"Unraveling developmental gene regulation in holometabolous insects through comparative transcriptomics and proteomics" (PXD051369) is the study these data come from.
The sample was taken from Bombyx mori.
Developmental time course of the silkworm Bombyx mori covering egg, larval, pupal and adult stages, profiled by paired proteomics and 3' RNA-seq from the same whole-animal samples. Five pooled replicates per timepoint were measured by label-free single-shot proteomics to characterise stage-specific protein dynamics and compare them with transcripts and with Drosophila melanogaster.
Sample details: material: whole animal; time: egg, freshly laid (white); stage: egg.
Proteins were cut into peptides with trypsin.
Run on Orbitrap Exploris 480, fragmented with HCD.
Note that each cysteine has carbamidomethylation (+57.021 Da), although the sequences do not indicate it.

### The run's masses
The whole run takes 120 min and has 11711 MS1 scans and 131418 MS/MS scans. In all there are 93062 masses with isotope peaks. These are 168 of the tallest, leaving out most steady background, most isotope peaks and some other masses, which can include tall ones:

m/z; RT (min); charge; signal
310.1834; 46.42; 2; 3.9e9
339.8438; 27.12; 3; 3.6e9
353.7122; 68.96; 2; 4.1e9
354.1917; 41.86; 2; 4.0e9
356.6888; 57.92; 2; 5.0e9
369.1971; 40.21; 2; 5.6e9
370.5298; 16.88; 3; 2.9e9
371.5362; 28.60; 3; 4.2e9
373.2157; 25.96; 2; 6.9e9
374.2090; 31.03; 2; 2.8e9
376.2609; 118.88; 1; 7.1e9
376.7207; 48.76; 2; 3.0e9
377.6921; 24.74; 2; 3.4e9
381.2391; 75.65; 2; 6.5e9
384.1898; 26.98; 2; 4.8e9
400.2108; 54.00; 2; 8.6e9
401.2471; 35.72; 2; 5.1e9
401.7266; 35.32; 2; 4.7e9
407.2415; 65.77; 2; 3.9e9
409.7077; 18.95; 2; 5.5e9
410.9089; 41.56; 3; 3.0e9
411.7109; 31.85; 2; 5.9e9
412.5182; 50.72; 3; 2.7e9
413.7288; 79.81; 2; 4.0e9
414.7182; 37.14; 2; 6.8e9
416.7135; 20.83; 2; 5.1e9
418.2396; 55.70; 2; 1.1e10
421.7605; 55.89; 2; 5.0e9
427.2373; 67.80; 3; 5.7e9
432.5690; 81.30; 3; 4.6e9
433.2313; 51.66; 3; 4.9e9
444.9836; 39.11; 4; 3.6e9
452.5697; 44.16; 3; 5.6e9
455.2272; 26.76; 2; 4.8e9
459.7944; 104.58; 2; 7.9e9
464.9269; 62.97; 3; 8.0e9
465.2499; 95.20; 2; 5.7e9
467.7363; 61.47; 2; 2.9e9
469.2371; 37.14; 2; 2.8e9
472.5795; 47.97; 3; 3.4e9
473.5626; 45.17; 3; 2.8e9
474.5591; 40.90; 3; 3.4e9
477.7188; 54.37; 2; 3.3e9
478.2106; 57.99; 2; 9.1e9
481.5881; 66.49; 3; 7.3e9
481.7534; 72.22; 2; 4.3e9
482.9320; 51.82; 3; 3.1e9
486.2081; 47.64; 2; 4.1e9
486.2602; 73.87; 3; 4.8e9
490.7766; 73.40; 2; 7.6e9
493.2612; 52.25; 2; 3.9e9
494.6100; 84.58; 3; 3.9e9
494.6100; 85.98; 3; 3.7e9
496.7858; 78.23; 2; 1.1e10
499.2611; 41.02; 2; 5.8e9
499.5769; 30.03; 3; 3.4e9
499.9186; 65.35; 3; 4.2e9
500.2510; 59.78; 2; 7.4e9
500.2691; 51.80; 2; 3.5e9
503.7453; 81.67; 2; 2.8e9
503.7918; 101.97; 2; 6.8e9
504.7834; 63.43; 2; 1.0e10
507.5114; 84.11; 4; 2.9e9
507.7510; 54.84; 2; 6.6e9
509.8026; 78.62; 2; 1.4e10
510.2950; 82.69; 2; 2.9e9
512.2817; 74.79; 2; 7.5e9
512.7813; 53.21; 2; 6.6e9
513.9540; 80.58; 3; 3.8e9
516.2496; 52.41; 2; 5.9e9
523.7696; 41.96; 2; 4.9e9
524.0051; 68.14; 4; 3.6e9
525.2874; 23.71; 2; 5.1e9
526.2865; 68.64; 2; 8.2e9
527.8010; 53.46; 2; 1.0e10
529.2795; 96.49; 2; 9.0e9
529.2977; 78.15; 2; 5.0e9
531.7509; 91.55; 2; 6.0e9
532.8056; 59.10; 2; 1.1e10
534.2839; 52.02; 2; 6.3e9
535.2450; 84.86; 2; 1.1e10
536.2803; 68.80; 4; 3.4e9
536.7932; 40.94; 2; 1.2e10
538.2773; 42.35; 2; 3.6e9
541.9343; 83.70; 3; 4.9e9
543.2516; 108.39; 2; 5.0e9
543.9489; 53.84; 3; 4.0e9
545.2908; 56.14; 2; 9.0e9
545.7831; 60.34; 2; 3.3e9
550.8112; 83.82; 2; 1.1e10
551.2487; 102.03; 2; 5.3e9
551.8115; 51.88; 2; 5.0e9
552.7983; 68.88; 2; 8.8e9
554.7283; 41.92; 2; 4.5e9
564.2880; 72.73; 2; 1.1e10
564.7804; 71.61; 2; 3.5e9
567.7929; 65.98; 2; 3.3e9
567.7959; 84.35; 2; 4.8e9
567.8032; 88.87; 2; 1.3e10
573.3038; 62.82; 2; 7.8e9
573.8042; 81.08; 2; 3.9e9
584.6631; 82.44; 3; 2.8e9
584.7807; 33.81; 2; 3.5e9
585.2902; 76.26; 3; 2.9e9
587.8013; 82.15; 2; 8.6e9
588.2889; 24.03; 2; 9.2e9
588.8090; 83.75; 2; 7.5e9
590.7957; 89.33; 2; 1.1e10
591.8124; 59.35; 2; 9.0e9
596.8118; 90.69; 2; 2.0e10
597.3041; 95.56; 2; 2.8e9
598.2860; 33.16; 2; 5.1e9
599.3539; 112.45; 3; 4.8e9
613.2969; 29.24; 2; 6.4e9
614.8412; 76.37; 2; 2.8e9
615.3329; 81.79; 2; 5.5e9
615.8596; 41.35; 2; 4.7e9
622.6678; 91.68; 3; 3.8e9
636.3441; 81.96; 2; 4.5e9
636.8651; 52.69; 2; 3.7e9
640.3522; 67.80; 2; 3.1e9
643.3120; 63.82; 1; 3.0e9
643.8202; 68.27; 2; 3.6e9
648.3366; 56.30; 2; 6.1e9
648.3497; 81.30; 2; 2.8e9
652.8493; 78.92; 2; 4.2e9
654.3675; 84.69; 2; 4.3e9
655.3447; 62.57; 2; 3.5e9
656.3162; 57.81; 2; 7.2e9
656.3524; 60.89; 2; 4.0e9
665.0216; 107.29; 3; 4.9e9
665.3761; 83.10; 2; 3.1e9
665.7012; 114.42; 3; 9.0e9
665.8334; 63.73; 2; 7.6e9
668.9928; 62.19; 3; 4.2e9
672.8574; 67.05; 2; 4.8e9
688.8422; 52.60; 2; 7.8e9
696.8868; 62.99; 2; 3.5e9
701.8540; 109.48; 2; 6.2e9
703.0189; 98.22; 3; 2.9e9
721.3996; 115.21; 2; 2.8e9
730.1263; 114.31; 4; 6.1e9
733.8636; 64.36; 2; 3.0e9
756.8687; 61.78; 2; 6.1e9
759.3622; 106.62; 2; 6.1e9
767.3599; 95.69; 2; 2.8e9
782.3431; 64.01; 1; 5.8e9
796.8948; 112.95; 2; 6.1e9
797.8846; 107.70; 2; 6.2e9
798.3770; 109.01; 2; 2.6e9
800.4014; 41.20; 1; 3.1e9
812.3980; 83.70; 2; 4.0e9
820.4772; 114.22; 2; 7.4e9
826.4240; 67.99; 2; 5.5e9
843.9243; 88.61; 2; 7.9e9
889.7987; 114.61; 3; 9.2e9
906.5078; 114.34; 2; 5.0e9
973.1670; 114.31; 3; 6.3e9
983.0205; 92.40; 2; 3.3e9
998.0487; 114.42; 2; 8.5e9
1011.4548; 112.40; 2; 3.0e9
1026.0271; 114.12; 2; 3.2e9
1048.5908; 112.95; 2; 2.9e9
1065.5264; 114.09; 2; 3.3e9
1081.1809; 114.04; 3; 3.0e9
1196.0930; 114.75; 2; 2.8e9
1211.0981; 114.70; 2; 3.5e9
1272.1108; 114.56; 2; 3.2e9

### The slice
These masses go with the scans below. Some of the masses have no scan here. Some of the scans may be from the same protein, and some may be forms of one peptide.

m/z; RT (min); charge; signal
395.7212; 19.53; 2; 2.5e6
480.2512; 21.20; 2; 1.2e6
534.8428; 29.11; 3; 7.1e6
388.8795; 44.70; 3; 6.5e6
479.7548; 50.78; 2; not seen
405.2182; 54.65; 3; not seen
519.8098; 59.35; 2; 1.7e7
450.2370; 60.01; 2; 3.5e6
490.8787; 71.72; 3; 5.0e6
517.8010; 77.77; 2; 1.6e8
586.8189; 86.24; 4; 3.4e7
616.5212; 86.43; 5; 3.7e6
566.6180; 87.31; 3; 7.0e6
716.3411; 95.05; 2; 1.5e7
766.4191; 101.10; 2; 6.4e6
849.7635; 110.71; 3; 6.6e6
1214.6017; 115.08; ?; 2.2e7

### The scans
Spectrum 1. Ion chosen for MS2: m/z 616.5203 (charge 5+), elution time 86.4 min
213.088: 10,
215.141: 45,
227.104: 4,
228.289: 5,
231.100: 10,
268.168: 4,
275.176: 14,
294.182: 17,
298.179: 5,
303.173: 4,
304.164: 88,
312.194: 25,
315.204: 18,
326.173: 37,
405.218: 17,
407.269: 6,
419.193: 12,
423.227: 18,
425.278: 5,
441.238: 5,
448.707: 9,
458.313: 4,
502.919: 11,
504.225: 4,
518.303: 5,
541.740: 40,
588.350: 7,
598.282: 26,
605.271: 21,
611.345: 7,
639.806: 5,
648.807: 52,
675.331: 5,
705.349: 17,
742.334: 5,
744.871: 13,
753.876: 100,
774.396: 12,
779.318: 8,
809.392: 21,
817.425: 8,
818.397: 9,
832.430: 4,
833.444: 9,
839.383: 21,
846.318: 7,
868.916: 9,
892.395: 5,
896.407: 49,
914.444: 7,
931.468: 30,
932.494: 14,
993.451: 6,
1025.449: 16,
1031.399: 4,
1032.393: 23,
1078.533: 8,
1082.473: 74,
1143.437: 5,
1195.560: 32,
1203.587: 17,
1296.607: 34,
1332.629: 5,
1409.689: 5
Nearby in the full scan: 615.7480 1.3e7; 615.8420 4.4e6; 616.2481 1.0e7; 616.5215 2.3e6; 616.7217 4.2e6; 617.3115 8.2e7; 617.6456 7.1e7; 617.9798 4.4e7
Assignments: no assignments
Top candidate: unknown
Part of the spectrum fits: ITEPLTLGEGPHWDER (3+, m/z 617.31): 215.141 (b2), 304.164 (y2), 605.271 (y4), 839.383 (y6), 896.407 (y7), 1025.449 (y8), 1409.689 (y12)

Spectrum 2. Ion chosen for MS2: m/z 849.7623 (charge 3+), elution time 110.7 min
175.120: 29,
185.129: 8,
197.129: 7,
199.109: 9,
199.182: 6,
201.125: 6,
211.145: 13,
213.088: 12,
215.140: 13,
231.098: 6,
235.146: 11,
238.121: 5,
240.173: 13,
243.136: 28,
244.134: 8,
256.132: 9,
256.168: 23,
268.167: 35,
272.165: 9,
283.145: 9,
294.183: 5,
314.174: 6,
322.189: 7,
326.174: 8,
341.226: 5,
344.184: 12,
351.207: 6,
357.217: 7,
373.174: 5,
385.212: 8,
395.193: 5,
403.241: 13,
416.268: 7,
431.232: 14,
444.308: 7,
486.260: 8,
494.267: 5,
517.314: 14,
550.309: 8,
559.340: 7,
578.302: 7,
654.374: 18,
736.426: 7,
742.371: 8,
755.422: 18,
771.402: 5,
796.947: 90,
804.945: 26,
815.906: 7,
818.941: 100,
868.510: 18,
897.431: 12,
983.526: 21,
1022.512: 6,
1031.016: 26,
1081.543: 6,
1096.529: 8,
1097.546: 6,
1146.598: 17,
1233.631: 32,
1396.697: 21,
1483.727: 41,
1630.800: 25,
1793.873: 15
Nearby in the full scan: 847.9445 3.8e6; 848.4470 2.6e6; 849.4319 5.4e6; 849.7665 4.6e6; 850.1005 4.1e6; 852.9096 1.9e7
Assignments: 175.120 (y1), 416.268 (y3), 517.314 (y4), 654.374 (y5), 755.422 (y6), 868.510 (y7), 983.526 (y8), 1146.598 (y9), 1233.631 (y10), 1396.697 (y11), 1483.727 (y12), 742.371 (y12(2+)), 1630.800 (y13), 815.906 (y13(2+)), 1793.873 (y14), 897.431 (y14(2+)), 1031.016 (y17(2+)), 1081.543 (y18(2+)), 256.168 (b3), 385.212 (b4), 486.260 (b5), 1022.512 (y17-NH3(2+)), 357.217 (a4), 238.121 (int TPG-H2O), 256.132 (int TPG), 268.167 (int PGI), 314.174 (int ALE), 326.174 (int LET-H2O), 344.184 (int LET), 431.232 (int PGIY), 578.302 (int PGIYF)
Top candidate: AALETPGIYFSYSYDLTHTLQR with an M+1 precursor
Estimated probability: 0.99
Protein: Phosphatidylinositol-3-phosphatase SAC1 (A0A8R2R6M3)

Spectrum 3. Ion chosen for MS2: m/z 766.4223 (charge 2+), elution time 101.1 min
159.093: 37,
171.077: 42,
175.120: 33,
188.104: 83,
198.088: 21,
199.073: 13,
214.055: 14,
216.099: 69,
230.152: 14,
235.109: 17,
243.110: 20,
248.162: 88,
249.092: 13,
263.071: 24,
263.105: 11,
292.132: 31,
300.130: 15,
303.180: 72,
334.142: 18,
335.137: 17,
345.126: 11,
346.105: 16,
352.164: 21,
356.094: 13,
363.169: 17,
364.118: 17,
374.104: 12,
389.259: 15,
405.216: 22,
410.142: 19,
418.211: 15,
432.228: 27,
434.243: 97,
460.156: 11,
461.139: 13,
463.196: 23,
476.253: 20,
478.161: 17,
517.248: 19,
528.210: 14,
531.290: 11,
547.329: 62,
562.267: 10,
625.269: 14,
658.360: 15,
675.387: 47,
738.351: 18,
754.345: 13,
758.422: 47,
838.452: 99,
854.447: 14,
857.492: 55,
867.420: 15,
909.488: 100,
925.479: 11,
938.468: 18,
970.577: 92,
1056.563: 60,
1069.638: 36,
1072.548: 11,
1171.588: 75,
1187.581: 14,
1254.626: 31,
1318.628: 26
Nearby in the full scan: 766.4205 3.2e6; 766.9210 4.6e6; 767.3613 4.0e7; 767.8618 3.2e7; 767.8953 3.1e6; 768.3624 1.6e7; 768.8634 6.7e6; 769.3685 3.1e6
Assignments: 175.120 (y1), 303.180 (y2), 418.211 (y3), 531.290 (y4), 758.422 (y6), 857.492 (y7), 970.577 (y8), 1069.638 (y9), 335.137 (b3), 463.196 (b4), 562.267 (b5), 300.130 (int GNQ)
Top candidate: YGNQVLVNLIDQR
Estimated probability: 0.99
Protein: Phosphatidylinositol-3-phosphatase SAC1 (A0A8R2R6M3)
Further peaks fit a co-eluting peptide: NTM(ox)DFAYQLWTK (2+, m/z 767.36): 216.099 (b2), 248.162 (y2), 434.243 (y3), 478.161 (b4), 547.329 (y4), 675.387 (y5), 838.452 (y6), 909.488 (y7), 1056.563 (y8), 1171.588 (y9), 1318.628 (y10)

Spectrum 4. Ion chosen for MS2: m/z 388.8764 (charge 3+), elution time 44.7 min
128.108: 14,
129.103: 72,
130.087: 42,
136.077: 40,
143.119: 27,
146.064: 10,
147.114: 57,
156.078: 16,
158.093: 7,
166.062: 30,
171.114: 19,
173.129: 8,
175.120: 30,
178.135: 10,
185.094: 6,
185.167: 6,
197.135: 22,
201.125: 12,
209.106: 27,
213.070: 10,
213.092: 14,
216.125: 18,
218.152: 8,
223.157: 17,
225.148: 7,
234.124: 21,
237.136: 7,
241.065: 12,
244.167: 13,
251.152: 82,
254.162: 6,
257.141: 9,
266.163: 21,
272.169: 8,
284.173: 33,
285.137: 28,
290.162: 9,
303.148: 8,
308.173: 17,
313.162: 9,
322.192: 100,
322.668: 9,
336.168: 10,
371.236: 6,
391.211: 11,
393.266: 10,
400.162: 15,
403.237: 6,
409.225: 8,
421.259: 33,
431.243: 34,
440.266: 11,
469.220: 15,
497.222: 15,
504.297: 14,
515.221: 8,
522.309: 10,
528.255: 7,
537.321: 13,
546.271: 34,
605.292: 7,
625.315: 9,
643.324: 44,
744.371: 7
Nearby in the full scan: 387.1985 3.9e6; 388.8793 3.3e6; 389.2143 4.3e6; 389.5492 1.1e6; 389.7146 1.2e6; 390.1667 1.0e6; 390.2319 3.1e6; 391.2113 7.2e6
Assignments: 147.114 (y1), 284.173 (y2), 431.243 (y3), 216.125 (y3(2+)), 546.271 (y4), 643.324 (y5), 744.371 (y6), 251.152 (b2), 322.192 (b3), 421.259 (b4), 522.309 (b5), 129.103 (y1-H2O), 130.087 (y1-NH3), 266.163 (y2-H2O), 528.255 (y4-H2O), 625.315 (y5-H2O), 313.162 (y5-H2O(2+)), 504.297 (b5-H2O), 223.157 (a2), 393.266 (a4), 143.119 (int AV-CO), 171.114 (int AV), 173.129 (int VT-CO), 201.125 (int VT), 209.106 (int HA), 257.141 (int FH-CO), 285.137 (int FH), 308.173 (int HAV), 400.162 (int DFH), 409.225 (int HAVT), 497.222 (int PDFH)
Top candidate: LHAVTPDFHK
Estimated probability: 0.90
Protein: Phosphatidylinositol-3-phosphatase SAC1 (A0A8R2R6M3)

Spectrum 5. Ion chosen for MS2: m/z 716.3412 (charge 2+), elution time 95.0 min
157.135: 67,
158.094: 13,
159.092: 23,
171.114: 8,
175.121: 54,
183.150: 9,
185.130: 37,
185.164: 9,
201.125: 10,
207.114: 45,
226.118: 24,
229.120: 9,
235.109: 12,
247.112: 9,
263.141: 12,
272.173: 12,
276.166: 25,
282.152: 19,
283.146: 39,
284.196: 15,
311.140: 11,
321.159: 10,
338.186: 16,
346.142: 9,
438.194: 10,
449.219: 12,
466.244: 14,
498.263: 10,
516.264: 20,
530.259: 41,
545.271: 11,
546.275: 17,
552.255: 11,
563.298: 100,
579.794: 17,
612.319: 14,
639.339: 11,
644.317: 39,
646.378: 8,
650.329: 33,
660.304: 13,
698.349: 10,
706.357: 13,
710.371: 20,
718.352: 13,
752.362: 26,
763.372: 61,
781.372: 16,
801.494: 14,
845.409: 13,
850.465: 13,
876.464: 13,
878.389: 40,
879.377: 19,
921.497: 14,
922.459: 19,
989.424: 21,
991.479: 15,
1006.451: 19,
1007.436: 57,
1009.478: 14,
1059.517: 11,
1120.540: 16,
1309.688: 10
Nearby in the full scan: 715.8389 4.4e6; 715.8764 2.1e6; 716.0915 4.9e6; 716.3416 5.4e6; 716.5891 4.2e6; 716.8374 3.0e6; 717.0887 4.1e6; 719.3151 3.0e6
Assignments: 175.121 (y1), 276.166 (y2), 706.357 (y6), 763.372 (y7), 876.464 (y8), 991.479 (y9), 1120.540 (y10), 311.140 (b2), 158.094 (y1-NH3), 552.255 (y10-NH3(2+)), 283.146 (a2)
Top candidate: YFEDIGPFADTR with an M+1 precursor
Estimated probability: 0.99
Protein: J domain-containing protein (A0A8R2C873)

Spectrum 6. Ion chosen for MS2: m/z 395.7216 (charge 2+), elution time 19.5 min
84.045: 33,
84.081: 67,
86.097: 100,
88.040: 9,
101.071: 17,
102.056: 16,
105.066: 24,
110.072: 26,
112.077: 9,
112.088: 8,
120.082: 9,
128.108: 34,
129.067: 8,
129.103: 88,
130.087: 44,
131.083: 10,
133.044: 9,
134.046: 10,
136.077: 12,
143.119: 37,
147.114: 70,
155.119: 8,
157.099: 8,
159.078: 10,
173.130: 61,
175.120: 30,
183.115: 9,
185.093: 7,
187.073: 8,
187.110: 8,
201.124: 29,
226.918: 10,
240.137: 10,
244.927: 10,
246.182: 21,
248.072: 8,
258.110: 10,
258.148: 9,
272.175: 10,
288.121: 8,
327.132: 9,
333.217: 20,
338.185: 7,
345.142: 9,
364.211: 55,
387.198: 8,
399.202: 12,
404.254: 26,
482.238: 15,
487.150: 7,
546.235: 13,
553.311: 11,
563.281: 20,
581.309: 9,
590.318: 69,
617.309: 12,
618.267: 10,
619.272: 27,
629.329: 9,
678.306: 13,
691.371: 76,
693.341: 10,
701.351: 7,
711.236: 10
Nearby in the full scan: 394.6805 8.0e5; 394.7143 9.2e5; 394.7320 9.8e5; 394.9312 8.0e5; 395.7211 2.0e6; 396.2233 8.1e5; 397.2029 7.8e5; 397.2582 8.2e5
Assignments: 147.114 (y1), 246.182 (y2), 333.217 (y3), 404.254 (y4), 590.318 (y6), 691.371 (y7), 201.124 (b2), 258.148 (b3), 129.103 (y1-H2O), 130.087 (y1-NH3), 183.115 (b2-H2O), 240.137 (b3-H2O), 173.130 (a2), 258.110 (int GEA), 288.121 (int TGE), 345.142 (int GEAS), 84.045 (immonium E-H2O), 84.081 (immonium K-NH3), 102.056 (immonium E)
Top candidate: VTGEASVK
Estimated probability: 0.99
Protein: Phosphatidylinositol-3-phosphatase SAC1 (A0A8R2R6M3)

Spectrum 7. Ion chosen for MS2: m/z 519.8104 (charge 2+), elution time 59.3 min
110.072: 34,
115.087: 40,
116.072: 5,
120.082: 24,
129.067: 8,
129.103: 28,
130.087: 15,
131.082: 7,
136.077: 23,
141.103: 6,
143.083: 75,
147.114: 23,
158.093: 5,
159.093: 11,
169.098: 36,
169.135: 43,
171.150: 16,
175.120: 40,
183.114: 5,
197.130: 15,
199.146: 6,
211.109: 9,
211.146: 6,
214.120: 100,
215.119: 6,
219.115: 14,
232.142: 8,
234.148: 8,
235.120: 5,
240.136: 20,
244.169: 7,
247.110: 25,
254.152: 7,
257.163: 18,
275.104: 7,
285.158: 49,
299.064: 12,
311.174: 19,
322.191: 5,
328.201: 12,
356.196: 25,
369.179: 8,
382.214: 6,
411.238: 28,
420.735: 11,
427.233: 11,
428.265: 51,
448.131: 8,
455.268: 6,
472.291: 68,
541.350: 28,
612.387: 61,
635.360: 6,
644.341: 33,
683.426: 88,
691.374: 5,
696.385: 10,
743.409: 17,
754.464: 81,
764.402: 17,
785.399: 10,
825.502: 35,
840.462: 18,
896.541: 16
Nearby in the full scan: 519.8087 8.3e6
Assignments: 175.120 (y1), 428.265 (y4), 541.350 (y5), 612.387 (y6), 683.426 (y7), 754.464 (y8), 825.502 (y9), 896.541 (y10), 143.083 (b2), 214.120 (b3), 285.158 (b4), 356.196 (b5), 427.233 (b6), 158.093 (y1-NH3), 257.163 (y2-NH3), 411.238 (y4-NH3), 115.087 (a2), 328.201 (a5), 211.146 (int LP), 254.152 (int PGV)
Top candidate: AAAAAAALPGVR
Estimated probability: 0.99
Protein: Phosphatidylinositol-3-phosphatase SAC1 (A0A8R2R6M3)

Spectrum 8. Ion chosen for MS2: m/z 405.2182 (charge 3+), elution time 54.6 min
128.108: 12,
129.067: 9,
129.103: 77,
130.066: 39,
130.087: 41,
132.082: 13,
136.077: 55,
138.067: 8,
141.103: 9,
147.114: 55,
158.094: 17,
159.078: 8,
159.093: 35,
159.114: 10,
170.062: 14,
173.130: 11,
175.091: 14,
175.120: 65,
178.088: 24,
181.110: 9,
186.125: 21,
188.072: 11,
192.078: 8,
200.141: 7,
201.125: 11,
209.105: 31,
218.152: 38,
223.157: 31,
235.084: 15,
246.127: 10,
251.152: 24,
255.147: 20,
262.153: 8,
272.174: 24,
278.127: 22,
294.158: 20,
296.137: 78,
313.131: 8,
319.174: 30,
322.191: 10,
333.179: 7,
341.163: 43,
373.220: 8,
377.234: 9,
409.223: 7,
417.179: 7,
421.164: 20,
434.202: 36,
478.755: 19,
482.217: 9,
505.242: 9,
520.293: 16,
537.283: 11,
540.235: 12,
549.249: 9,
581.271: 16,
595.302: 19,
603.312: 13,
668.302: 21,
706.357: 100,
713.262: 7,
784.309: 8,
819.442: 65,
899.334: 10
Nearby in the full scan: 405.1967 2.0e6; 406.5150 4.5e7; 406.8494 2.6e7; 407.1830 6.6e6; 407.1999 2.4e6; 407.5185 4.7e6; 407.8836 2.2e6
Assignments: 175.120 (y1), 272.174 (y2), 373.220 (y3), 520.293 (y4), 706.357 (y6), 819.442 (y7), 478.755 (y8(2+)), 158.094 (y1-NH3), 255.147 (y2-NH3), 159.114 (a2), 278.127 (int SAH-H2O), 296.137 (int SAH), 322.191 (int AHI), 409.223 (int SAHI)
Top candidate: VSAHIGEFTPR
Estimated probability: 0.99
Protein: J domain-containing protein (A0A8R2C873)

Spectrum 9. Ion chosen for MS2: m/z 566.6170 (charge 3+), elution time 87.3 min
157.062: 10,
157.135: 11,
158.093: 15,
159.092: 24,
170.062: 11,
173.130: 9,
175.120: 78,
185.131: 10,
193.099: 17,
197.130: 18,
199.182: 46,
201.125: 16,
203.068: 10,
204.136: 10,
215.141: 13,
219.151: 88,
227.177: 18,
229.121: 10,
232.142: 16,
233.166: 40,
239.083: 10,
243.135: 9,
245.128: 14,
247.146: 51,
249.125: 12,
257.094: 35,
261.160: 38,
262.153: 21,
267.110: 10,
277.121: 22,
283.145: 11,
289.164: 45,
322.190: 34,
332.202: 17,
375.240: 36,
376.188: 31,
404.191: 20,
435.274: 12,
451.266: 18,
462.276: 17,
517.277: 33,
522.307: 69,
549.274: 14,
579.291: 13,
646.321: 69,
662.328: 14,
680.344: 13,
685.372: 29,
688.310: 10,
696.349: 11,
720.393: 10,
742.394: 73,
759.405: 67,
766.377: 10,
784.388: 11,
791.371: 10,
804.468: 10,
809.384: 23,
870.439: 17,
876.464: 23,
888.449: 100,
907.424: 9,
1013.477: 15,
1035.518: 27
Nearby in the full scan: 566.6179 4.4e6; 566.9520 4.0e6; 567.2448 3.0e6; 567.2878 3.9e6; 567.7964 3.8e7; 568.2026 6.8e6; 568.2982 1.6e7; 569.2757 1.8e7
Assignments: 175.120 (y1), 262.153 (y2), 375.240 (y3), 522.307 (y4), 685.372 (y5), 742.394 (y6), 185.131 (b2), 322.190 (b3), 579.291 (b5), 680.344 (b6), 809.384 (b7), 1013.477 (b9), 158.093 (y1-NH3), 245.128 (y2-NH3), 662.328 (b6-H2O), 791.371 (b7-H2O), 157.135 (a2)
Top candidate: IAHEQTEFGYFLSR
Estimated probability: 0.99
Protein: Phosphatidylinositol-3-phosphatase SAC1 (A0A8R2R6M3)

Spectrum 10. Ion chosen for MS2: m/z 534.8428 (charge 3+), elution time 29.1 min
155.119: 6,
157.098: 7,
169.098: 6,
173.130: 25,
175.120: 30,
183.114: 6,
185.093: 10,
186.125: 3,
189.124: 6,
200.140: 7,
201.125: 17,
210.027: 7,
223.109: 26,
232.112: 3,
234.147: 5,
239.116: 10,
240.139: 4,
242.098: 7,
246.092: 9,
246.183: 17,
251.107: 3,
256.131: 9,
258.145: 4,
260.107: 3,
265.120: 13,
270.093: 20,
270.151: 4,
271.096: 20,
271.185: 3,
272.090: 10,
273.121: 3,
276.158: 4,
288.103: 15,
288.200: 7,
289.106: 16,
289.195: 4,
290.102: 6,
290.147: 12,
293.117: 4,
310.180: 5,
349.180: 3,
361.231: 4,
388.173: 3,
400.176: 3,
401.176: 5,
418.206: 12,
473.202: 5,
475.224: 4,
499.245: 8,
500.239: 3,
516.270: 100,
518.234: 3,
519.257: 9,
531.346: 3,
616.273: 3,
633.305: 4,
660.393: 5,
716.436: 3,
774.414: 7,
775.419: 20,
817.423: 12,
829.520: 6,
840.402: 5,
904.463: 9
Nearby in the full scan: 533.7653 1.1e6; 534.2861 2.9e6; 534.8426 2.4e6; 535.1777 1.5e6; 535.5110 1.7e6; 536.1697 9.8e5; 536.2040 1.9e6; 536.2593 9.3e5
Assignments: no assignments
Top candidate: unknown

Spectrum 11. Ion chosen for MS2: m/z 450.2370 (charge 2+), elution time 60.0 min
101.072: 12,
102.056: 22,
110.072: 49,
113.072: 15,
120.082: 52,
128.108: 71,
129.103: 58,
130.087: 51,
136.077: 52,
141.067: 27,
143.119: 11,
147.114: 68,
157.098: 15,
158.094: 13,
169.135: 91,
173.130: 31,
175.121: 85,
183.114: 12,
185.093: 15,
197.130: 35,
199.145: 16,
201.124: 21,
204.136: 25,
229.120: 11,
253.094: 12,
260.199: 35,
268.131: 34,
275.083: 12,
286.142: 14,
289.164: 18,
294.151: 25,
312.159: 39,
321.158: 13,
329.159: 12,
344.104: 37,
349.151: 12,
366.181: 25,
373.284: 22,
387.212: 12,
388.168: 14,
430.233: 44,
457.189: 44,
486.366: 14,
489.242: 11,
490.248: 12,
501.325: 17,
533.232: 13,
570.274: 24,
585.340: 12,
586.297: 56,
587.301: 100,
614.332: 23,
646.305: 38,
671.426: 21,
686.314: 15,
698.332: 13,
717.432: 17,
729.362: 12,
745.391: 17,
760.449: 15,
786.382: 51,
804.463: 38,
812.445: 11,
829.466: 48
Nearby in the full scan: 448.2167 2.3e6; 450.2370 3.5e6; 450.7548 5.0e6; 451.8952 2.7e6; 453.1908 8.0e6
Assignments: 175.121 (y1), 614.332 (y4), 729.362 (y5), 786.382 (y6), 286.142 (b3), 158.094 (y1-NH3), 268.131 (b3-H2O), 143.119 (a2), 136.077 (immonium Y)
Top candidate: IGDYYLR
Estimated probability: 0.65
Protein: J domain-containing protein (A0A8R2C873), if the peptide is right

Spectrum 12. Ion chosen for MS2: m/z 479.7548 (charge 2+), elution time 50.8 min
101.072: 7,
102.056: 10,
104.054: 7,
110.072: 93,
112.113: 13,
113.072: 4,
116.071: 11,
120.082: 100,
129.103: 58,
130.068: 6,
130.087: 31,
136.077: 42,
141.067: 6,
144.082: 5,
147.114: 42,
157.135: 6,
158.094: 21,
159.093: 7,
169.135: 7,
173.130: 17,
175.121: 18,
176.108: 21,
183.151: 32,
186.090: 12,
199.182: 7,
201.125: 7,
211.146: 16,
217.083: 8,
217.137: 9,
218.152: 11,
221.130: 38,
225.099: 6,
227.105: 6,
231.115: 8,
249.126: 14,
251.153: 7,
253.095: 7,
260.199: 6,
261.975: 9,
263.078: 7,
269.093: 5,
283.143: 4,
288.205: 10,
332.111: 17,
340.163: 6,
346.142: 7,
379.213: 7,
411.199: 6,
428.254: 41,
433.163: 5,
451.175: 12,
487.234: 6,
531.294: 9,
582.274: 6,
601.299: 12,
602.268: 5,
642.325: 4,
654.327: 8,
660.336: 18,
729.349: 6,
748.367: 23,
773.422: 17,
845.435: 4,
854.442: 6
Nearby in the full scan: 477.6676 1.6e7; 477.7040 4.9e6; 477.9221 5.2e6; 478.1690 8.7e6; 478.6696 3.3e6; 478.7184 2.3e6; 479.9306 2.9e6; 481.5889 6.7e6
Assignments: 175.121 (y1), 288.205 (y2), 531.294 (y4), 660.336 (y5), 773.422 (y6), 186.090 (b2), 642.325 (y5-H2O), 158.094 (a2), 102.056 (immonium E)
Top candidate: NALENELR
Estimated probability: 0.90
Protein: J domain-containing protein (A0A8R2C873)

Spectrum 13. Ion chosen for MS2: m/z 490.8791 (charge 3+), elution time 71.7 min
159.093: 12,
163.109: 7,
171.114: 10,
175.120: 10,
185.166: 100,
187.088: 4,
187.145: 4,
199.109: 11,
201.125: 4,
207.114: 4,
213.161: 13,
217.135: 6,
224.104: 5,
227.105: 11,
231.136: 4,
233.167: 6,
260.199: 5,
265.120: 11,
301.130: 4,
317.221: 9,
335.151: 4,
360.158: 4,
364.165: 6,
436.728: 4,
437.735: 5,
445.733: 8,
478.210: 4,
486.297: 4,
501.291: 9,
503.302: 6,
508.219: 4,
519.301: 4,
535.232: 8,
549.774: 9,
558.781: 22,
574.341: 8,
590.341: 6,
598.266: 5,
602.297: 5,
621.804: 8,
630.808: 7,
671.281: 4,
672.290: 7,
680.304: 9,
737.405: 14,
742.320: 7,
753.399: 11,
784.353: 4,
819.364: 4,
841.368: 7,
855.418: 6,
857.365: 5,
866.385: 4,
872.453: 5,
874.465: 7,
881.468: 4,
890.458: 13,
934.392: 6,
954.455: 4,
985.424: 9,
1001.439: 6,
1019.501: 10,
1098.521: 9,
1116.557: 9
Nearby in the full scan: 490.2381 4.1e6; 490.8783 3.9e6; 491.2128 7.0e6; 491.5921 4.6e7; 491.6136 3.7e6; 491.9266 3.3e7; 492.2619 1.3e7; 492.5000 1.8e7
Assignments: 175.120 (y1), 335.151 (y2), 535.232 (y4), 672.290 (y5), 819.364 (y6), 934.392 (y7), 265.120 (a2)
Top candidate: YEPFDFHAECR
Estimated probability: 0.90
Protein: Phosphatidylinositol-3-phosphatase SAC1 (A0A8R2R6M3)

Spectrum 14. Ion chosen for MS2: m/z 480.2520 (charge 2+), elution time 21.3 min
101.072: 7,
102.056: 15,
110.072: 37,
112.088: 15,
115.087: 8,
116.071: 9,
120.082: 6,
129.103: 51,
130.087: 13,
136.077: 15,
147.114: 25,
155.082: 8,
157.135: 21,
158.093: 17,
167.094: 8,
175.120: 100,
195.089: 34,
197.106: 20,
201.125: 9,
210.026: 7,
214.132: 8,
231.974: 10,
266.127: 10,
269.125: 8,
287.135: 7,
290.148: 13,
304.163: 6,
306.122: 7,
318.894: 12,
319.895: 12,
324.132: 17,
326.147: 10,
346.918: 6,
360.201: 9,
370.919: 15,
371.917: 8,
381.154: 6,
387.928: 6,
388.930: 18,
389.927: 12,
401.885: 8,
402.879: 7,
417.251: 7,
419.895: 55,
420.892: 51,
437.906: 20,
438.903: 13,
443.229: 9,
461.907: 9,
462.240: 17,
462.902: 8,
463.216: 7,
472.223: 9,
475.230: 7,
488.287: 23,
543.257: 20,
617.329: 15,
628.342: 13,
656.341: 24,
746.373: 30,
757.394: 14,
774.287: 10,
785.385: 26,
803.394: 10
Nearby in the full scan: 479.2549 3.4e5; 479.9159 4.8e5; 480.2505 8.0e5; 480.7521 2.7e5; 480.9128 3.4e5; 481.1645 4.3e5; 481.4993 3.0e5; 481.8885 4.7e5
Assignments: 175.120 (y1), 304.163 (y2), 417.251 (y3), 488.287 (y4), 617.329 (y5), 746.373 (y6), 214.132 (b2), 472.223 (b4), 543.257 (b5), 656.341 (b6), 785.385 (b7), 158.093 (y1-NH3), 287.135 (y2-NH3), 443.229 (y7-NH3(2+)), 197.106 (b2-NH3), 326.147 (b3-NH3), 628.342 (a6), 757.394 (a7), 102.056 (immonium E), 112.088 (immonium R-NH3)
Top candidate: GREEALER
Estimated probability: 0.99
Protein: Phosphatidylinositol-3-phosphatase SAC1 (A0A8R2R6M3)

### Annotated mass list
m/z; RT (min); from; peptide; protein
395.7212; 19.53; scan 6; VTGEASVK; Phosphatidylinositol-3-phosphatase SAC1 (A0A8R2R6M3)
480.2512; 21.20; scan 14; GREEALER; Phosphatidylinositol-3-phosphatase SAC1 (A0A8R2R6M3)
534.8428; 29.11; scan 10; unknown; -
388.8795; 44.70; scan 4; LHAVTPDFHK; Phosphatidylinositol-3-phosphatase SAC1 (A0A8R2R6M3)
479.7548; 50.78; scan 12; NALENELR; J domain-containing protein (A0A8R2C873)
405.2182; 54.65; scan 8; VSAHIGEFTPR; J domain-containing protein (A0A8R2C873)
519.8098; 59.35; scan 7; AAAAAAALPGVR; Phosphatidylinositol-3-phosphatase SAC1 (A0A8R2R6M3)
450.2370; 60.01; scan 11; IGDYYLR (uncertain); J domain-containing protein (A0A8R2C873), if the peptide is right
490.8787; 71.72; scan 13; YEPFDFHAECR; Phosphatidylinositol-3-phosphatase SAC1 (A0A8R2R6M3)
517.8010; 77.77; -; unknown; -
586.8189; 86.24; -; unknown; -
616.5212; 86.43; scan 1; unknown; -
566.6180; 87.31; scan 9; IAHEQTEFGYFLSR; Phosphatidylinositol-3-phosphatase SAC1 (A0A8R2R6M3)
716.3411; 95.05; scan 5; YFEDIGPFADTR with an M+1 precursor; J domain-containing protein (A0A8R2C873)
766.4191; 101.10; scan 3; YGNQVLVNLIDQR; Phosphatidylinositol-3-phosphatase SAC1 (A0A8R2R6M3)
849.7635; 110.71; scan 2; AALETPGIYFSYSYDLTHTLQR with an M+1 precursor; Phosphatidylinositol-3-phosphatase SAC1 (A0A8R2R6M3)
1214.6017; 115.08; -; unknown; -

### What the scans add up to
- Scans 2, 3, 4, 6, 7, 9, 13 and 14: 8 peptides of Phosphatidylinositol-3-phosphatase SAC1 (A0A8R2R6M3). These scans cover residues 37-44, 128-159, 301-321, 325-347 and 361-374 of its 598 residues.
- Scans 5, 8 and 12: 3 peptides of J domain-containing protein (A0A8R2C873). These scans cover residues 792-799, 889-900 and 1221-1231 of its 2206 residues. Scan 11 may belong here too.